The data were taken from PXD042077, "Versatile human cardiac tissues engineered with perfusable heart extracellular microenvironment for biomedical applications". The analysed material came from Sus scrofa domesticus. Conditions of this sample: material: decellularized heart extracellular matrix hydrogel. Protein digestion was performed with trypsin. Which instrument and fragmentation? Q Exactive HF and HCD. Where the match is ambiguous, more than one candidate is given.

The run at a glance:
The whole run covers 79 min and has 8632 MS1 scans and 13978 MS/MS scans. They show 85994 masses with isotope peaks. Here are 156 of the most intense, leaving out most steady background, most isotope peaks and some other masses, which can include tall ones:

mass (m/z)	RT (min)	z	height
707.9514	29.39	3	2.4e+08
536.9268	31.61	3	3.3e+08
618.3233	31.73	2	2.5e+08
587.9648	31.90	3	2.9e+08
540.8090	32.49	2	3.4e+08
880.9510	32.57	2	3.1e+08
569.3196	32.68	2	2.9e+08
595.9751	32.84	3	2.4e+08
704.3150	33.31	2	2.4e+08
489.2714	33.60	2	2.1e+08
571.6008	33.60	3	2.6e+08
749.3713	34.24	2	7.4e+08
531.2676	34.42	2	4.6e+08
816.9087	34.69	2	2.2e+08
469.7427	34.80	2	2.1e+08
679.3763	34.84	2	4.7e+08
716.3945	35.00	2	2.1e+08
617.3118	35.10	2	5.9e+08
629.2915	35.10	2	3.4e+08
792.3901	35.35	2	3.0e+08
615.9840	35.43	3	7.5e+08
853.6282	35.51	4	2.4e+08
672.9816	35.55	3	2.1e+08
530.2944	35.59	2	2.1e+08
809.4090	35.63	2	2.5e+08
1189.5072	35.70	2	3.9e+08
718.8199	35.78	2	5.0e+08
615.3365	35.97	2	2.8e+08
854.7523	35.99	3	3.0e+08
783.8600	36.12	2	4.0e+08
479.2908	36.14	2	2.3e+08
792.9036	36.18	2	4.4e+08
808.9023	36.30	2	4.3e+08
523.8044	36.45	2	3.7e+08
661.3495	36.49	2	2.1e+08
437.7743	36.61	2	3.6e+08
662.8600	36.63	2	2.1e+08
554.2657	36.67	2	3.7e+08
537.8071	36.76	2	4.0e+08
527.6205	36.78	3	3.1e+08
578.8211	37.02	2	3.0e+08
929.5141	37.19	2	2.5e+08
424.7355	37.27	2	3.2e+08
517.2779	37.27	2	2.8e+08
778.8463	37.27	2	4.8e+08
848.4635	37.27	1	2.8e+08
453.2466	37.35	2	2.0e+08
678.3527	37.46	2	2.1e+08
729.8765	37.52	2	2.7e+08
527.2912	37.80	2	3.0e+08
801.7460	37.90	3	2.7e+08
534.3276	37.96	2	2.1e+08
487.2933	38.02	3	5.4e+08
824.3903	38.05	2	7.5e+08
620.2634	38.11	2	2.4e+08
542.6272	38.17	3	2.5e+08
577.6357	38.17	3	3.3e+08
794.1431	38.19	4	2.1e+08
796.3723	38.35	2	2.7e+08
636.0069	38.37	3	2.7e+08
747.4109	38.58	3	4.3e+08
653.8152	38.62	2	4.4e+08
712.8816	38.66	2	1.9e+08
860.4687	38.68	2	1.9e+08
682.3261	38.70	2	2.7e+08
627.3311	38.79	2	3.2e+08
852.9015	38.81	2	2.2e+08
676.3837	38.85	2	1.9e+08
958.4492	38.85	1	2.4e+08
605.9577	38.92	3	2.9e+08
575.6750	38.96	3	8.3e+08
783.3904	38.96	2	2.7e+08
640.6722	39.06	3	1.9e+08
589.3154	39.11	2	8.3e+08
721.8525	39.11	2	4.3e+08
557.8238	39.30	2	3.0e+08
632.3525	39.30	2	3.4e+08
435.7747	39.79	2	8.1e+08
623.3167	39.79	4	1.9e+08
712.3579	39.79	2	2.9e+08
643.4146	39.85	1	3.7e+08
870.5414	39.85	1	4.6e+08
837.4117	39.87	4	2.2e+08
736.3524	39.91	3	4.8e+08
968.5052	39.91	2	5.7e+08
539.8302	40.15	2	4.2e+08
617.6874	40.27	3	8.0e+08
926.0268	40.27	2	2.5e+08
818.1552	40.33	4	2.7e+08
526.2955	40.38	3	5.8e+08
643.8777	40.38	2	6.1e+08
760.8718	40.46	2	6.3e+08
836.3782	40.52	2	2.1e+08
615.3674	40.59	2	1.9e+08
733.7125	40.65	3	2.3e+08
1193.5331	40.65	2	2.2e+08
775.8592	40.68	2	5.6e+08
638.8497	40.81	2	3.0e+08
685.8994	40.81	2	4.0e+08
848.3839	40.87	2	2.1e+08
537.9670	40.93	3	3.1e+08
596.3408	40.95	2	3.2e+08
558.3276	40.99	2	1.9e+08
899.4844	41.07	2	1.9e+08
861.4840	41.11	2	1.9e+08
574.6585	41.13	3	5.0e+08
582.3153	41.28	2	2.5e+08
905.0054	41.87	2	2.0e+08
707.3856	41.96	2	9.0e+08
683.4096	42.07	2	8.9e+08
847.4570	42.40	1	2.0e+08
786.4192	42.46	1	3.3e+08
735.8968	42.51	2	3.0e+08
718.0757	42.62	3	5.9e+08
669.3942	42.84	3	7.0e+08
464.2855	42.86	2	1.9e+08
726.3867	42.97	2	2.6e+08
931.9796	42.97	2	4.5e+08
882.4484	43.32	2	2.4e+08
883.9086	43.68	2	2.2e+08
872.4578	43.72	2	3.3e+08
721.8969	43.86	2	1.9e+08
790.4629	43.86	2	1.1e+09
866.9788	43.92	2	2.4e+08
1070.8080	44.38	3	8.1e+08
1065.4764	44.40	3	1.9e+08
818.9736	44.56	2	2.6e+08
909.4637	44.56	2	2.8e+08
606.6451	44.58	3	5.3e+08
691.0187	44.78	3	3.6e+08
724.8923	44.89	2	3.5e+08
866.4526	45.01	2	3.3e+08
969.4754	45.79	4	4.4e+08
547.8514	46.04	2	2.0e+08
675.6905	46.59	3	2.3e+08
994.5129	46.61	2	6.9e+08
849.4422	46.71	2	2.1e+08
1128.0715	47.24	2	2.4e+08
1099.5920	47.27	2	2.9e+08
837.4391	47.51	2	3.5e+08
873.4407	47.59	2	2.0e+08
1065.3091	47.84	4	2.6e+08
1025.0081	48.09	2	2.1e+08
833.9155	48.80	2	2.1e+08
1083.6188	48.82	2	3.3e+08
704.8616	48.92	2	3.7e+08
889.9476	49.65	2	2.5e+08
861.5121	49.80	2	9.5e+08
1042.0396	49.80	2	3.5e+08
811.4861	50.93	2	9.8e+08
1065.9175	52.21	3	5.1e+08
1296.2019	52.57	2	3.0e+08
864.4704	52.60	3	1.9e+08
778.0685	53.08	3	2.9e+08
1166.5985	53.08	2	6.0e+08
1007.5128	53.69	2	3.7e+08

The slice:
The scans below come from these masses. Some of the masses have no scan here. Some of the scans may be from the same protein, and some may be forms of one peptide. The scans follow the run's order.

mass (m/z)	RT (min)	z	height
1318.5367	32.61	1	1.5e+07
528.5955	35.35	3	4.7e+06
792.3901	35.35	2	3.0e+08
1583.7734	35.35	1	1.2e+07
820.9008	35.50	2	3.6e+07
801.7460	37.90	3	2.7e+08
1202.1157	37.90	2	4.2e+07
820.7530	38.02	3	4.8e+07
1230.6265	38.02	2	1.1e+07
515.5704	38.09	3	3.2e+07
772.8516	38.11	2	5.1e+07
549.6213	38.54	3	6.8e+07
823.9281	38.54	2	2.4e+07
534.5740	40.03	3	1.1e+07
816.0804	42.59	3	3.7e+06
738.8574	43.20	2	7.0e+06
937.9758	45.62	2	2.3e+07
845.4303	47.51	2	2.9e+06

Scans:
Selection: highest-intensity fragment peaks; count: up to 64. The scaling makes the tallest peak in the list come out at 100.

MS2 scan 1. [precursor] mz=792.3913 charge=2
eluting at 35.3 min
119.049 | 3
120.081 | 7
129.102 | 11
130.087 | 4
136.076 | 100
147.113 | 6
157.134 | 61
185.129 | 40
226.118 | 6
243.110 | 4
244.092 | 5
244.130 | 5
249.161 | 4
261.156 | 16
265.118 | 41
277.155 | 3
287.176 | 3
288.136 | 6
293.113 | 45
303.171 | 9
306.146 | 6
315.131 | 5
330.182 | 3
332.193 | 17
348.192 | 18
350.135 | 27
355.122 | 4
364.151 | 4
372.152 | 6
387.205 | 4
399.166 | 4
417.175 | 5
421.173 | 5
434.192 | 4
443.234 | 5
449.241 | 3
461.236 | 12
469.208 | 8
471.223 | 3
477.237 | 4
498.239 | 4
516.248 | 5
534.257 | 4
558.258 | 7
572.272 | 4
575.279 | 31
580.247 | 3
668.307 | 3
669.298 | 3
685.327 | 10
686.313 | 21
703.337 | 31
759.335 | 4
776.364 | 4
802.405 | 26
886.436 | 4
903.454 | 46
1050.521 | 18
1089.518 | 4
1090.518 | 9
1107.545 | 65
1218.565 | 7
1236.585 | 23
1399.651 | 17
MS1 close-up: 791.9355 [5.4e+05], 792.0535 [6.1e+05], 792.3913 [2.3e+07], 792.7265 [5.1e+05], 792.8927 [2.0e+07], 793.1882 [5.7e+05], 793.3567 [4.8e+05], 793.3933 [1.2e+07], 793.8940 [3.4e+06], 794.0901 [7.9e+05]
Candidate peptides:
1) AIYEGFTVQNEANK: almost certain, 99%
From: Fibrinogen beta chain (A0A480TMT6)
Peak labels: imm F at 120.081, y1-H2O at 129.102, y1-NH3 at 130.087, imm Y at 136.076, y1 at 147.113, a2 at 157.134, b2 at 185.129, int. QN at 243.110, int. NE at 244.092, y2-NH3 at 244.130, int. IY-CO at 249.161, y2 at 261.156, int. YE-CO at 265.118, int. IY at 277.155, int. GFT-H2O at 288.136, int. YE at 293.113, int. GFT at 306.146, int. NEA at 315.131, b3-H2O at 330.182, y3 at 332.193, b3 at 348.192, int. YEG at 350.135, int. QNE at 372.152, a4 at 449.241, y4 at 461.236, int. VQNE at 471.223, b4 at 477.237, b5-H2O at 516.248, b5 at 534.257, y5-NH3 at 558.258, y5 at 575.279, y6-H2O at 685.327, y6-NH3 at 686.313, y6 at 703.337, y7 at 802.405, y8-NH3 at 886.436, y8 at 903.454, y9 at 1050.521, y10-NH3 at 1090.518, y10 at 1107.545, y11-H2O at 1218.565, y11 at 1236.585, y12 at 1399.651

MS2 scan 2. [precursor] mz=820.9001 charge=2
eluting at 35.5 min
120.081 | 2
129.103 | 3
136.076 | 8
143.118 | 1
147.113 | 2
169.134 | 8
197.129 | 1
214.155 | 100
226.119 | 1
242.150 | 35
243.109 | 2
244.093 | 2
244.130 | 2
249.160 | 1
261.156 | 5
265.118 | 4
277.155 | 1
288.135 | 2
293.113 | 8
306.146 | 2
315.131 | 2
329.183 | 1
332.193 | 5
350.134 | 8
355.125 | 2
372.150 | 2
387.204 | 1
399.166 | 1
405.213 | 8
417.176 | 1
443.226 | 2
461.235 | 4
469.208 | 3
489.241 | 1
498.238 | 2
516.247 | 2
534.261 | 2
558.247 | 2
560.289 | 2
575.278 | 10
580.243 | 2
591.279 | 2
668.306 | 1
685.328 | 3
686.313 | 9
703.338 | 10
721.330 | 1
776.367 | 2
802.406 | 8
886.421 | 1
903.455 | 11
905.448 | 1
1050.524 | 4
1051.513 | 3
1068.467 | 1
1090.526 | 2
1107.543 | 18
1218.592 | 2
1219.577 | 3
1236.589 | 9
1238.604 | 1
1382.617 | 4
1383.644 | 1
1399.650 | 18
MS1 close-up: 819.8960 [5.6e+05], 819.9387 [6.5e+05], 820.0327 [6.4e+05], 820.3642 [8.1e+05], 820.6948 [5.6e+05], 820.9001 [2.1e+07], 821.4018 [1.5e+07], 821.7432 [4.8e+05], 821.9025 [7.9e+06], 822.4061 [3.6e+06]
Compared with scan 1, this peptide measures about 57.02 Da heavier. Shared peaks include that scan's y5, y6, y7, y8, y9, y10, y11 and y12. Moved by the same mass: scan 1's b2 to 242.150, b3 to 405.213, b4 to 534.261, b5 to 591.279.
Candidate peptides:
1) [+57.0215]-AIYEGFTVQNEANK: about even, 60%
From: Fibrinogen beta chain (A0A480TMT6), if the peptide is right
Peak labels: imm F at 120.081, y1-H2O at 129.103, imm Y at 136.076, y1 at 147.113, a2 at 214.155, b2 at 242.150, int. QN at 243.109, int. NE at 244.093, y2-NH3 at 244.130, int. IY-CO at 249.160, y2 at 261.156, int. YE-CO at 265.118, int. IY at 277.155, int. GFT-H2O at 288.135, int. YE at 293.113, int. GFT at 306.146, int. NEA at 315.131, int. TVQ at 329.183, y3 at 332.193, int. YEG at 350.134, int. QNE at 372.150, b3-H2O at 387.204, b3 at 405.213, y4-H2O at 443.226, y4 at 461.235, b4-H2O at 516.247, b4 at 534.261, y5-NH3 at 558.247, y5 at 575.278, b5 at 591.279, y6-H2O at 685.328, y6-NH3 at 686.313, y6 at 703.338, y7 at 802.406, y8-NH3 at 886.421, y8 at 903.455, y9 at 1050.524, y10-NH3 at 1090.526, y10 at 1107.543, y11 at 1236.589, y12-NH3 at 1382.617, y12 at 1399.650

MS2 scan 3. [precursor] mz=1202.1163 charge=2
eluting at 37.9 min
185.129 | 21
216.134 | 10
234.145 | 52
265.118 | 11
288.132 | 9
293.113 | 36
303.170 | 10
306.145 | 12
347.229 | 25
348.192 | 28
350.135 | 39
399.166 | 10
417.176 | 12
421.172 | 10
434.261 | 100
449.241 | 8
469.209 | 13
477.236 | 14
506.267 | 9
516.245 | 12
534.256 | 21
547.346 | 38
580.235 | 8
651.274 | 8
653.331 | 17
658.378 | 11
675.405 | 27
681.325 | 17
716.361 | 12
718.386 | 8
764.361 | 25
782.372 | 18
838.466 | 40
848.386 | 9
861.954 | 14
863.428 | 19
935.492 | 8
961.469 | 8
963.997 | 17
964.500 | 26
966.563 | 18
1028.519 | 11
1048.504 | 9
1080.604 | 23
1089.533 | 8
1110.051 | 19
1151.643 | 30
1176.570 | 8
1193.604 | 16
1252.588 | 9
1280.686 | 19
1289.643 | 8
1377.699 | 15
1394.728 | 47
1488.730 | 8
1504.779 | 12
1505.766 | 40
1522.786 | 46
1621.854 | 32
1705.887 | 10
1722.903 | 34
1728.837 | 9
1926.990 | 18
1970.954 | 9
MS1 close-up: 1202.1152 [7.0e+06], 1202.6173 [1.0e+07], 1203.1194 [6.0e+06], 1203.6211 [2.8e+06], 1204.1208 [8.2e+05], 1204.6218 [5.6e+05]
Relative to scan 1, the neutral mass is about 819.45 Da heavier. Recurring here: that scan's b2, b3, b4 and b5. Shifted by that mass: that scan's y1 to 966.563 (y8 here), y2 to 1080.604 (y9 here), y3 to 1151.643 (y10 here), y4 to 1280.686 (y11 here), y5 to 1394.728 (y12 here).
Candidate peptides:
1) AIYEGFTVQNEANKYQISLSK: almost certain, 99%
From: Fibrinogen beta chain (A0A480TMT6)
Peak labels: b2 at 185.129, y2-H2O at 216.134, y2 at 234.145, int. YE-CO at 265.118, int. GFT-H2O at 288.132, int. YE at 293.113, int. GFT at 306.145, y3 at 347.229, b3 at 348.192, int. YEG at 350.135, y4 at 434.261, a4 at 449.241, b4 at 477.236, b5-H2O at 516.245, b5 at 534.256, y5 at 547.346, a6 at 653.331, y6-NH3 at 658.378, y6 at 675.405, b6 at 681.325, b7-H2O at 764.361, b7 at 782.372, y7 at 838.466, y15^2 at 861.954, b8-H2O at 863.428, y16^2 at 935.492, y17^2 at 963.997, y17^2 13C at 964.500, y8 at 966.563, y18^2 at 1028.519, y9 at 1080.604, y19^2 at 1110.051, y10 at 1151.643, prec-NH3^2 at 1193.604, b11 at 1252.588, y11 at 1280.686, y12-NH3 at 1377.699, y12 at 1394.728, y13-H2O at 1504.779, y13-NH3 at 1505.766, y13 at 1522.786, y14 at 1621.854, y15-NH3 at 1705.887, y15 at 1722.903, b15 at 1728.837, y17 at 1926.990

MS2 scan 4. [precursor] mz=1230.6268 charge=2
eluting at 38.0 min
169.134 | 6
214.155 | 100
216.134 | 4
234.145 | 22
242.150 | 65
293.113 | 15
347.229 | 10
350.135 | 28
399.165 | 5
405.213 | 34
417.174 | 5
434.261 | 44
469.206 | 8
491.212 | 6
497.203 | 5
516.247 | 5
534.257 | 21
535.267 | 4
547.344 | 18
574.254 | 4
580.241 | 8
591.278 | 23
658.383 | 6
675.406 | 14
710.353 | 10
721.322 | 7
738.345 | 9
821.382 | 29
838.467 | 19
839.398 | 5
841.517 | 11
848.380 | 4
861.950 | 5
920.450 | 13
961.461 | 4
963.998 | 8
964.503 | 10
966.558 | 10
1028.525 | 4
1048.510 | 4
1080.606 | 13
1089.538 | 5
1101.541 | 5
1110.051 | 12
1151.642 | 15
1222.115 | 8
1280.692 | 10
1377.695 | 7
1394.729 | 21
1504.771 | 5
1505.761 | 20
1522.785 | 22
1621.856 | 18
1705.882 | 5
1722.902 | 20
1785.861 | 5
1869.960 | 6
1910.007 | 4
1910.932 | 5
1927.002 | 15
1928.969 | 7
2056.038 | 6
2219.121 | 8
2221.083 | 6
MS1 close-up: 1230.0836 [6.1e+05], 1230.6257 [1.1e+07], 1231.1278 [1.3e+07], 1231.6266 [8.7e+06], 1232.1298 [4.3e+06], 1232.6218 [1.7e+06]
Against scan 3, this peptide measures about 57.02 Da heavier. The peaks in common include that scan's y13, y14, y15, y15^2, y17, y17^2, y18^2 and y19^2. Shifted by that mass: scan 3's b2 to 242.150, b3 to 405.213, b4 to 534.257, b5 to 591.278, b6 to 738.345.
Candidate peptides:
1) [+57.0215]-AIYEGFTVQNEANKYQISLSK: more likely than not, 70%
From: Fibrinogen beta chain (A0A480TMT6), if the peptide is right
Peak labels: a2 at 214.155, y2-H2O at 216.134, y2 at 234.145, b2 at 242.150, int. YE at 293.113, y3 at 347.229, int. YEG at 350.135, b3 at 405.213, y4 at 434.261, int. YEGF at 497.203, b4-H2O at 516.247, b4 at 534.257, y5 at 547.344, b5 at 591.278, y6-NH3 at 658.383, y6 at 675.406, a6 at 710.353, b6 at 738.345, b7-H2O at 821.382, y7 at 838.467, b7 at 839.398, y15^2 at 861.950, b8-H2O at 920.450, y17^2 at 963.998, y17^2 13C at 964.503, y8 at 966.558, y18^2 at 1028.525, b9-H2O at 1048.510, y9 at 1080.606, y19-NH3^2 at 1101.541, y19^2 at 1110.051, y10 at 1151.642, prec-NH3^2 at 1222.115, y11 at 1280.692, y12-NH3 at 1377.695, y12 at 1394.729, y13-H2O at 1504.771, y13-NH3 at 1505.761, y13 at 1522.785, y14 at 1621.856, y15-NH3 at 1705.882, y15 at 1722.902, b15 at 1785.861, y16 at 1869.960, y17 at 1927.002, y18 at 2056.038

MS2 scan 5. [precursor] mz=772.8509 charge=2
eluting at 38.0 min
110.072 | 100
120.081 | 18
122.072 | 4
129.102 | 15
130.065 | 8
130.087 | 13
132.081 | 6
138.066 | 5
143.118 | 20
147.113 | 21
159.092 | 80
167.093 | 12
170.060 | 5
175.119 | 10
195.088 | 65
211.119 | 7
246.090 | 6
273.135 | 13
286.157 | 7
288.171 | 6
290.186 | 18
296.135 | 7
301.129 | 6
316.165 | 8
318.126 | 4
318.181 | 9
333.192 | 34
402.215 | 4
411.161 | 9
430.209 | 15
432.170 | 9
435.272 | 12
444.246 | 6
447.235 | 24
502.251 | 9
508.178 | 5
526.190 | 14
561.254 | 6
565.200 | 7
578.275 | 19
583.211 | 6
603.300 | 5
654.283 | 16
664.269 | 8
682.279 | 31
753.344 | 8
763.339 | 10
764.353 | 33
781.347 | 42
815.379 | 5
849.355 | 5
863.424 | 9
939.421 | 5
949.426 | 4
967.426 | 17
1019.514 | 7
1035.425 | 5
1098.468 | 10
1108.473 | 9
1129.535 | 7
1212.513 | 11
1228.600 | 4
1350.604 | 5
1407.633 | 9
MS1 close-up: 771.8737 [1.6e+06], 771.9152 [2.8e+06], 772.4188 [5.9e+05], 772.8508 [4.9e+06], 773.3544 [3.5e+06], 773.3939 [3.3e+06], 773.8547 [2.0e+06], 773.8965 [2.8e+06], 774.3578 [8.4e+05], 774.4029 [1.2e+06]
Candidate peptides:
1) HGTDDGVVWMNWK: almost certain, 99%
From: Fibrinogen beta chain (A0A480TMT6)
Peak labels: imm H at 110.072, y1-H2O at 129.102, y1-NH3 at 130.087, y1 at 147.113, imm W at 159.092, a2 at 167.093, b2 at 195.088, int. MN at 246.090, int. NW-CO at 273.135, int. VW at 286.157, b3 at 296.135, int. NW at 301.129, y2-NH3 at 316.165, int. WM at 318.126, y2 at 333.192, b4 at 411.161, y3-NH3 at 430.209, int. WMN at 432.170, y3 at 447.235, b5-H2O at 508.178, b5 at 526.190, y4-NH3 at 561.254, b6-H2O at 565.200, y4 at 578.275, b6 at 583.211, a7 at 654.283, b7-H2O at 664.269, b7 at 682.279, b8-H2O at 763.339, y5 at 764.353, b8 at 781.347, y6 at 863.424, b9 at 967.426, y8 at 1019.514, b10 at 1098.468, b11 at 1212.513, y11 at 1350.604, y12 at 1407.633

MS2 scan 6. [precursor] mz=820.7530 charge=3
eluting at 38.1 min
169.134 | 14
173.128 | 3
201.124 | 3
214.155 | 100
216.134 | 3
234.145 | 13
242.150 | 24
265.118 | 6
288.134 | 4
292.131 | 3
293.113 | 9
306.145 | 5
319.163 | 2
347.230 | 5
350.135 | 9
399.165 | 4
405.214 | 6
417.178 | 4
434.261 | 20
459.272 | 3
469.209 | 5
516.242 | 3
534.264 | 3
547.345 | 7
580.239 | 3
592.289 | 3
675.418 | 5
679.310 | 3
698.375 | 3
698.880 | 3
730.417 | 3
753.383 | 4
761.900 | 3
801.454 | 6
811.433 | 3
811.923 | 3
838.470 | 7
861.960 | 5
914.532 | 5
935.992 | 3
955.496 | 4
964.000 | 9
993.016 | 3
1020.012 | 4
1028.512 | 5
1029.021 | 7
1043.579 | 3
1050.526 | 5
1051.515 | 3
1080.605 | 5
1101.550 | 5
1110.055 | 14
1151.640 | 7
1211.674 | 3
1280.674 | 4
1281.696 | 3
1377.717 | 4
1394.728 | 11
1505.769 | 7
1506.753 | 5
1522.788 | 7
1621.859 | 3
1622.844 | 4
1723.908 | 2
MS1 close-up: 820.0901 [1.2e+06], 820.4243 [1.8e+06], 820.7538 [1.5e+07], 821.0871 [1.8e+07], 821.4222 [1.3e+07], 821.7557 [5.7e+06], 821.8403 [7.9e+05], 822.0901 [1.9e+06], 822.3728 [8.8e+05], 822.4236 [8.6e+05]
Against scan 3, this peptide measures about 57.02 Da heavier. Shared peaks include scan 3's y11, y12, y13, y14, y15^2, y17^2, y18^2 and y19^2. Moved by the same mass: that scan's b2 to 242.150, b3 to 405.214.
Candidate peptides:
1) [+57.0215]-AIYEGFTVQNEANKYQISLSK: about even, 60%
From: Fibrinogen beta chain (A0A480TMT6), if the peptide is right
Peak labels: int. TV-CO at 173.128, int. TV at 201.124, a2 at 214.155, y2-H2O at 216.134, y2 at 234.145, b2 at 242.150, int. YE-CO at 265.118, int. GFT-H2O at 288.134, int. YQ at 292.131, int. YE at 293.113, int. GFT at 306.145, y3 at 347.230, int. YEG at 350.135, b3 at 405.214, y4 at 434.261, b4-H2O at 516.242, int. NKYQ at 534.264, y5 at 547.345, y13-NH3^2 at 753.383, y13^2 at 761.900, y14^2 at 811.433, y7 at 838.470, y15^2 at 861.960, y17-NH3^2 at 955.496, y17^2 at 964.000, y18-NH3^2 at 1020.012, y18^2 at 1028.512, y18^2 13C at 1029.021, y9 at 1080.605, y19-NH3^2 at 1101.550, y19^2 at 1110.055, y10 at 1151.640, y11 at 1280.674, y12 at 1394.728, y13-NH3 at 1505.769, y13 at 1522.788, y14 at 1621.859

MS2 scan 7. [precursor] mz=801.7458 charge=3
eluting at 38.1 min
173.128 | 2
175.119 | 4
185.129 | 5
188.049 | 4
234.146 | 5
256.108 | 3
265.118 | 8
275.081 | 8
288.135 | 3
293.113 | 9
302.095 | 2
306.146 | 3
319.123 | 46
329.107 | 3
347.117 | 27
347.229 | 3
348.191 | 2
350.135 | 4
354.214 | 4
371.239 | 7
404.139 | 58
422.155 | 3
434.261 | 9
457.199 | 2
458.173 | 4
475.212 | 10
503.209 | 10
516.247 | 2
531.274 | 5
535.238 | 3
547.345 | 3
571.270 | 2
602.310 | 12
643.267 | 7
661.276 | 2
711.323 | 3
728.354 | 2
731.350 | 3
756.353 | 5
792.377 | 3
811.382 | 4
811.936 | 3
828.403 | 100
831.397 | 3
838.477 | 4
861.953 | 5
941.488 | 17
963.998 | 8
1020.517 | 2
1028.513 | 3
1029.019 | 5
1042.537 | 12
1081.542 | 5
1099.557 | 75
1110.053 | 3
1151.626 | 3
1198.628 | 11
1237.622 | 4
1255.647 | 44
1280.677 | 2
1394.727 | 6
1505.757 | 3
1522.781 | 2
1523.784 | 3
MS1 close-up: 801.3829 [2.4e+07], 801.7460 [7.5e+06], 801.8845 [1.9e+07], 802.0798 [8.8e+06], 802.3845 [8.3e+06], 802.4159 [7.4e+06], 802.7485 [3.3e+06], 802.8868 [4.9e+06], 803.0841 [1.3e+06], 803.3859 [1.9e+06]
Same neutral mass as scan 3, at another charge and at about the same time. The peaks in common include that scan's y10, y11, y12, y13, y15^2, y17^2, y18^2 and y19^2.
Candidate peptides:
1) AIYEGFTVQNEANKYQISLSK: highly likely, 90%
From: Fibrinogen beta chain (A0A480TMT6)
Peak labels: b2 at 185.129, y2 at 234.146, y3 at 347.229, b3 at 348.191, y4 at 434.261, b5-H2O at 516.247, y5 at 547.345, y7 at 838.477, y15^2 at 861.953, y17^2 at 963.998, y18^2 at 1028.513, b18^2 at 1029.019, y19^2 at 1110.053, y10 at 1151.626, y11 at 1280.677, y12 at 1394.727, y13-NH3 at 1505.757, y13 at 1522.781, y13 13C at 1523.784

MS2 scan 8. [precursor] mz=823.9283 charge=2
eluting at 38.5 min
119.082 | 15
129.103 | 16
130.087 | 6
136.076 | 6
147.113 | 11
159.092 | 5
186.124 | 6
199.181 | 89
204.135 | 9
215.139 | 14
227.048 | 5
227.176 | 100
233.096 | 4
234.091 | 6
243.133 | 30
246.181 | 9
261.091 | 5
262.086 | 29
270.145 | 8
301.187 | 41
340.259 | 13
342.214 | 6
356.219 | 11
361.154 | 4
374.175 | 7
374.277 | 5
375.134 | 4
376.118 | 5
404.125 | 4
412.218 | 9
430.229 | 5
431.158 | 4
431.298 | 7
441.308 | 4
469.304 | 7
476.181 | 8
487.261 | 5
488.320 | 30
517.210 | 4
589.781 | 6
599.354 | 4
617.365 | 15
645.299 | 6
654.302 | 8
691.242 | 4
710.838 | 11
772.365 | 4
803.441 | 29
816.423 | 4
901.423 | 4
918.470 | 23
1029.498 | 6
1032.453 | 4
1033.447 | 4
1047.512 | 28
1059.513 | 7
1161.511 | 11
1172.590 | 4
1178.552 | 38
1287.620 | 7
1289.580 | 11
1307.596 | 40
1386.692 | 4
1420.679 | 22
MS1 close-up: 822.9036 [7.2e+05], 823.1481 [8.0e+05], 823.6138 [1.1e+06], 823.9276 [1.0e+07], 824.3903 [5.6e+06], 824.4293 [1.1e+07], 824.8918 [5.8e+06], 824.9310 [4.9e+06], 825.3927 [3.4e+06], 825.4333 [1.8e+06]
Candidate peptides:
1) LLIEMEDWEGGKVK: almost certain, 99%
From: Fibrinogen beta chain (A0A480TMT6)
Peak labels: y1-H2O at 129.103, y1-NH3 at 130.087, y1 at 147.113, imm W at 159.092, int. GK at 186.124, a2 at 199.181, int. IE-CO at 215.139, b2 at 227.176, int. EM-CO at 233.096, int. IE at 243.133, y2 at 246.181, int. EM at 261.091, b3 at 340.259, int. GGKV at 342.214, int. LIE at 356.219, int. IEM at 374.175, y3 at 374.277, int. MED at 376.118, int. EDW at 431.158, y4 at 431.298, a4 at 441.308, b4 at 469.304, int. LIEM at 487.261, y5 at 488.320, y10^2 at 589.781, y6-H2O at 599.354, y6 at 617.365, y11-H2O^2 at 645.299, y11^2 at 654.302, y12^2 at 710.838, y7 at 803.441, y8 at 918.470, y9-H2O at 1029.498, y9 at 1047.512, y10 at 1178.552, y11-H2O at 1289.580, y11 at 1307.596, y12 at 1420.679
Probable co-eluting peptide: TC[+57.0215]VDINEC[+57.0215]LLEPGK/2 at m/z 824.39, with y2 at 204.135, b2 at 262.086, y3 at 301.187, b3 at 361.154, y4 at 430.229, b4 at 476.181, y9 at 1059.513, y11 at 1287.620, y12 at 1386.692

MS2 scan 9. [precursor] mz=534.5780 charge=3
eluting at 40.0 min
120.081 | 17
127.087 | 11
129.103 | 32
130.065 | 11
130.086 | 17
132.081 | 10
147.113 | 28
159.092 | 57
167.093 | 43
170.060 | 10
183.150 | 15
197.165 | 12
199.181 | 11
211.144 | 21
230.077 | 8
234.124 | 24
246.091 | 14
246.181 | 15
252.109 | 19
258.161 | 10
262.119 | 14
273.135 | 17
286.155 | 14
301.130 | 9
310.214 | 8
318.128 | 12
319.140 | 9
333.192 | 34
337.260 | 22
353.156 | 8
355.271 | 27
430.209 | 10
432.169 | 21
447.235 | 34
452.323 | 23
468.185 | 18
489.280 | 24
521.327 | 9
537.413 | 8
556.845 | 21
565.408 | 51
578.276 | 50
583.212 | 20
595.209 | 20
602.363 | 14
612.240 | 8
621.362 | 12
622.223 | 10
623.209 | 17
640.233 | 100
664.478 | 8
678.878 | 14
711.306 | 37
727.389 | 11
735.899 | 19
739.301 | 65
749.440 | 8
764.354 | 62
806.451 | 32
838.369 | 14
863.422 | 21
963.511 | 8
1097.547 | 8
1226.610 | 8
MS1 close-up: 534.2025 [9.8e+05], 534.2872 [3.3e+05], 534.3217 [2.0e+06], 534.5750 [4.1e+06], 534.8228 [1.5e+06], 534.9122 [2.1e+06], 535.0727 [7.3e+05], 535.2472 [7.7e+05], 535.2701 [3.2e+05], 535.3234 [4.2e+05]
Candidate peptides:
1) [+57.0215]-HGTDDGVVWMNWK: about even, 50%
2) H[+57.0215]GTDDGVVWMNWK: less likely, 25%
Positional isomers that this scan does not fully resolve.
From: Fibrinogen beta chain (A0A480TMT6), if the peptide is right
Peak labels (top candidate): y1-H2O at 129.103, y1-NH3 at 130.086, y1 at 147.113, imm W at 159.092, a1 at 167.093, int. MN at 246.091, b2 at 252.109, int. VW-CO at 258.161, int. NW-CO at 273.135, int. VW at 286.155, int. NW at 301.130, int. WM at 318.128, y2 at 333.192, b3 at 353.156, y3-NH3 at 430.209, int. WMN at 432.169, y3 at 447.235, b4 at 468.185, y4 at 578.276, b5 at 583.212, a6 at 612.240, b6-H2O at 622.223, b6 at 640.233, a7 at 711.306, b7 at 739.301, y5 at 764.354, b8 at 838.369, y6 at 863.422

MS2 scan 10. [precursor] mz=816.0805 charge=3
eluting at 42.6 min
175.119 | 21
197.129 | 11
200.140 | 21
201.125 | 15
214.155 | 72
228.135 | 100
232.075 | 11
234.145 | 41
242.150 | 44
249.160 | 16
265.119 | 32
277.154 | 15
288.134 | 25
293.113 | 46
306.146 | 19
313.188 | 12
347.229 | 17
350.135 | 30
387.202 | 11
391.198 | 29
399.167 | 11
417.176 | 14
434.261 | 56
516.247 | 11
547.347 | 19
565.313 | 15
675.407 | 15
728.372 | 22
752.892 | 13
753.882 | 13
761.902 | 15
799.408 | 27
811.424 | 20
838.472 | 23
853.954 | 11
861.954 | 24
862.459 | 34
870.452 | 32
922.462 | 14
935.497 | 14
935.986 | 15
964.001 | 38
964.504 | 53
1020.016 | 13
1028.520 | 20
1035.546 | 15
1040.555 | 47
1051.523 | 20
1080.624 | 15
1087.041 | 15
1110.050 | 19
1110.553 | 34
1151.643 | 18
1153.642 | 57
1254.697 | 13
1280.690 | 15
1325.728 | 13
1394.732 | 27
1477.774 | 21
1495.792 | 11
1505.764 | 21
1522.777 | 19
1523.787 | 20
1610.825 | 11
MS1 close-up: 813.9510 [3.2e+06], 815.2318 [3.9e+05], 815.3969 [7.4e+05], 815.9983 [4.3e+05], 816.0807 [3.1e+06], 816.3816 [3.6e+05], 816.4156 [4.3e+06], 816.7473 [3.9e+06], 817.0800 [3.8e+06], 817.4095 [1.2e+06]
Against scan 3, this peptide measures about 43.00 Da heavier. The peaks in common include scan 3's y11, y12, y13, y15^2, y16^2, y17^2, y18^2 and y19^2. Moved by the same mass: that scan's b2 to 228.135, b3 to 391.198.
Candidate peptides:
1) [+43.0058]-AIYEGFTVQNEANKYQISLSK: more likely than not, 75%
From: Fibrinogen beta chain (A0A480TMT6), if the peptide is right
Peak labels: a2 at 200.140, b2 at 228.135, y2 at 234.145, int. GFT-H2O at 288.134, int. GFT at 306.146, y3 at 347.229, int. YEG at 350.135, b3 at 391.198, y4 at 434.261, y5 at 547.347, y6 at 675.407, y13-H2O^2 at 752.892, y13^2 at 761.902, y14^2 at 811.424, y7 at 838.472, y15^2 at 861.954, y15^2 13C at 862.459, y16^2 at 935.497, y17^2 at 964.001, y17^2 13C at 964.504, y18-NH3^2 at 1020.016, y18^2 at 1028.520, y9 at 1080.624, y19^2 at 1110.050, y19^2 13C at 1110.553, y10 at 1151.643, y11 at 1280.690, y12 at 1394.732, y13-NH3 at 1505.764, y13 at 1522.777, y13 13C at 1523.787

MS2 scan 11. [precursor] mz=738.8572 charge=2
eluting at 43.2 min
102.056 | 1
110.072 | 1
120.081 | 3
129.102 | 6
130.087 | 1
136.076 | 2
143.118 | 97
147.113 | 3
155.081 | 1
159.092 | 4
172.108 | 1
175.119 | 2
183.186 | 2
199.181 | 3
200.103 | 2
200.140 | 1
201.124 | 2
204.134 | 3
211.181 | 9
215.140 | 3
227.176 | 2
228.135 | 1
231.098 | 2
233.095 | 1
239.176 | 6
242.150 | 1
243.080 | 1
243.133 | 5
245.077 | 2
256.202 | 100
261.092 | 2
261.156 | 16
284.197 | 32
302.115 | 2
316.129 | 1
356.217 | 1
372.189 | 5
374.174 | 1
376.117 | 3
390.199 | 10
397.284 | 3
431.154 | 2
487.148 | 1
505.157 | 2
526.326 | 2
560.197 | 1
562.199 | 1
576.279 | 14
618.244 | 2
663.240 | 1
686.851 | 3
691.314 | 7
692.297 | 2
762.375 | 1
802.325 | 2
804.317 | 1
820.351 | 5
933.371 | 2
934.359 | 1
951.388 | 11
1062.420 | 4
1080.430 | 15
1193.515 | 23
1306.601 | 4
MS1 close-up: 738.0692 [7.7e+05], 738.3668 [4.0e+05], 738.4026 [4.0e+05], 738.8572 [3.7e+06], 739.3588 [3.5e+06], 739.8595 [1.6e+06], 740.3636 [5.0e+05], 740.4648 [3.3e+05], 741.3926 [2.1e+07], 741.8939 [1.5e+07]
Relative to scan 8, the neutral mass is about 170.14 Da lighter. The peaks in common include that scan's y1. Moved by the same mass: scan 8's y3 to 204.134 (y2 here), y4 to 261.156 (y3 here).
Candidate peptides:
1) [+57.0215]-LLIEMEDWEGGK: highly likely, 85%
From: Fibrinogen beta chain (A0A480TMT6)
Peak labels: imm E at 102.056, y1-H2O at 129.102, y1-NH3 at 130.087, a1 at 143.118, y1 at 147.113, imm W at 159.092, int. LI-CO at 199.181, y2 at 204.134, int. IE-CO at 215.140, int. LI at 227.176, int. EM-CO at 233.095, int. EM-H2O at 243.080, int. IE at 243.133, int. ED at 245.077, a2 at 256.202, int. EM at 261.092, y3 at 261.156, b2 at 284.197, int. DW at 302.115, int. WE at 316.129, int. LIE at 356.217, y4-H2O at 372.189, int. IEM at 374.174, int. MED at 376.117, y4 at 390.199, b3 at 397.284, int. EDW at 431.154, int. EMED at 505.157, b4 at 526.326, int. EDWE at 560.197, int. MEDW at 562.199, y5 at 576.279, y7 at 820.351, y8-H2O at 933.371, y8-NH3 at 934.359, y8 at 951.388, y9-H2O at 1062.420, y9 at 1080.430, y10 at 1193.515, y11 at 1306.601

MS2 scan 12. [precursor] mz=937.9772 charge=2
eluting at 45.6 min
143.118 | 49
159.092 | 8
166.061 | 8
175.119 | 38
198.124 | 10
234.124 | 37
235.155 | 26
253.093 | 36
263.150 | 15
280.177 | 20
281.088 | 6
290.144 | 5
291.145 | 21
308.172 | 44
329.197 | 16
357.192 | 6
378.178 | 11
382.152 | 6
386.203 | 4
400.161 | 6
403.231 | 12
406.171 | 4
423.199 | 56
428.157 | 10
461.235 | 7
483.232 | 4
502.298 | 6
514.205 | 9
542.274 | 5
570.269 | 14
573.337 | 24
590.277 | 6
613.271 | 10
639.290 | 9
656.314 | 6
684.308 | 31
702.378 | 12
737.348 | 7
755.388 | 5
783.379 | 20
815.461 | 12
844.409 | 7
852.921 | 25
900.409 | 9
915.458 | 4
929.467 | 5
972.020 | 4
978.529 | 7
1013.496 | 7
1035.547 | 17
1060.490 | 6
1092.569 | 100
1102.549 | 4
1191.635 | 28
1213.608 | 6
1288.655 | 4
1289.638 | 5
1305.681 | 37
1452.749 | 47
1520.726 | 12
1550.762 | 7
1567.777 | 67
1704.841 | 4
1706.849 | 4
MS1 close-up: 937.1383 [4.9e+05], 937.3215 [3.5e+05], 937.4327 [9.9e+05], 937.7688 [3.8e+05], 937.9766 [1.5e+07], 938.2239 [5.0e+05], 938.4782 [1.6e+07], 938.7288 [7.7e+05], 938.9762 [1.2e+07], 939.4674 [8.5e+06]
Candidate peptides: no confident match

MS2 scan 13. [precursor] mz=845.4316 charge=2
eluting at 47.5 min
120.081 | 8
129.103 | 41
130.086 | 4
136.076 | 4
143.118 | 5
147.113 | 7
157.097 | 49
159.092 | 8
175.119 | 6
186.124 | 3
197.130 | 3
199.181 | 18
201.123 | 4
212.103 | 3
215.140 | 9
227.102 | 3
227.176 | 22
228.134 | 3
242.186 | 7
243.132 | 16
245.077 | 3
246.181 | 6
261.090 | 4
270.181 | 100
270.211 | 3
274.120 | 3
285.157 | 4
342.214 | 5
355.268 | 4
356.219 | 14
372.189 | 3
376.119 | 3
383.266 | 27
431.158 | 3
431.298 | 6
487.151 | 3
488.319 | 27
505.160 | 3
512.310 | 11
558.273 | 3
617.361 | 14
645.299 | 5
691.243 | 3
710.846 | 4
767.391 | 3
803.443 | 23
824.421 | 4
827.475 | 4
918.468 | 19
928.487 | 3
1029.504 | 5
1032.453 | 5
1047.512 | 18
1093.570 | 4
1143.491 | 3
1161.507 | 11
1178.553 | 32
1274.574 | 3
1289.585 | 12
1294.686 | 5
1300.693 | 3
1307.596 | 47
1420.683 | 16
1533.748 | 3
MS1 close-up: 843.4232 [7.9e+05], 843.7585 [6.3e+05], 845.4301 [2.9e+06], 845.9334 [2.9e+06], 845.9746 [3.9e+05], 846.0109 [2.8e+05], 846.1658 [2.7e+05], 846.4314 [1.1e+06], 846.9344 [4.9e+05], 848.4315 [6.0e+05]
Against scan 8, this peptide measures about 43.01 Da heavier. Recurring here: that scan's y6, y7, y8, y9, y10, y11, y12 and y12^2. Moved by the same mass: that scan's b2 to 270.181, b3 to 383.266, b4 to 512.310.
Candidate peptides:
1) [+43.0058]-LLIEMEDWEGGKVK: highly likely, 90%
From: Fibrinogen beta chain (A0A480TMT6)
Peak labels: a1 at 129.103, y1-NH3 at 130.086, y1 at 147.113, b1 at 157.097, imm W at 159.092, int. GK at 186.124, int. LI-CO at 199.181, int. IE-CO at 215.140, int. LI at 227.176, a2 at 242.186, int. IE at 243.132, int. ED at 245.077, y2 at 246.181, int. EM at 261.090, b2 at 270.181, int. GGKV at 342.214, a3 at 355.268, int. LIE at 356.219, int. EGGK at 372.189, int. MED at 376.119, b3 at 383.266, int. EDW at 431.158, y4 at 431.298, y5 at 488.319, int. EMED at 505.160, b4 at 512.310, y6 at 617.361, y11-H2O^2 at 645.299, y12^2 at 710.846, y13^2 at 767.391, y7 at 803.443, y8 at 918.468, y9-H2O at 1029.504, y9 at 1047.512, y10 at 1178.553, y11-H2O at 1289.585, y11 at 1307.596, y12 at 1420.683, y13 at 1533.748

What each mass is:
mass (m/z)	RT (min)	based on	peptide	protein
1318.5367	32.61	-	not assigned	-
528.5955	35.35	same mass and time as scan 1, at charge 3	AIYEGFTVQNEANK	Fibrinogen beta chain (A0A480TMT6)
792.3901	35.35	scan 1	AIYEGFTVQNEANK	Fibrinogen beta chain (A0A480TMT6)
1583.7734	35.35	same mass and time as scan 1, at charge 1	AIYEGFTVQNEANK	Fibrinogen beta chain (A0A480TMT6)
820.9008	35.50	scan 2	[+57.0215]-AIYEGFTVQNEANK (uncertain)	Fibrinogen beta chain (A0A480TMT6), if the peptide is right
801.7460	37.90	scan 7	AIYEGFTVQNEANKYQISLSK	Fibrinogen beta chain (A0A480TMT6)
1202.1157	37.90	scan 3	AIYEGFTVQNEANKYQISLSK	Fibrinogen beta chain (A0A480TMT6)
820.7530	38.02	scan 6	[+57.0215]-AIYEGFTVQNEANKYQISLSK (uncertain)	Fibrinogen beta chain (A0A480TMT6), if the peptide is right
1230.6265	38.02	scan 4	[+57.0215]-AIYEGFTVQNEANKYQISLSK (uncertain)	Fibrinogen beta chain (A0A480TMT6), if the peptide is right
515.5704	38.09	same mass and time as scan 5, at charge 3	HGTDDGVVWMNWK	Fibrinogen beta chain (A0A480TMT6)
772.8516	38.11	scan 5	HGTDDGVVWMNWK	Fibrinogen beta chain (A0A480TMT6)
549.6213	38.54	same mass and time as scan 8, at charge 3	LLIEMEDWEGGKVK	Fibrinogen beta chain (A0A480TMT6)
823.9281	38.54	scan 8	LLIEMEDWEGGKVK	Fibrinogen beta chain (A0A480TMT6)
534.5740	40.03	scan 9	[+57.0215]-HGTDDGVVWMNWK (only a guess)	Fibrinogen beta chain (A0A480TMT6), if the peptide is right
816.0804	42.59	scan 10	[+43.0058]-AIYEGFTVQNEANKYQISLSK (uncertain)	Fibrinogen beta chain (A0A480TMT6), if the peptide is right
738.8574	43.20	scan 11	[+57.0215]-LLIEMEDWEGGK	Fibrinogen beta chain (A0A480TMT6)
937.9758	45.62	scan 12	not assigned	-
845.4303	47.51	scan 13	[+43.0058]-LLIEMEDWEGGKVK	Fibrinogen beta chain (A0A480TMT6)

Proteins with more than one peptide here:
- Scans 1, 3, 5, 7, 8, 11 and 13: 5 peptides of Fibrinogen beta chain (A0A480TMT6). These scans cover residues 344-378 and 463-475 of its 495 residues. Scans 2, 4, 6, 9 and 10 may belong here too.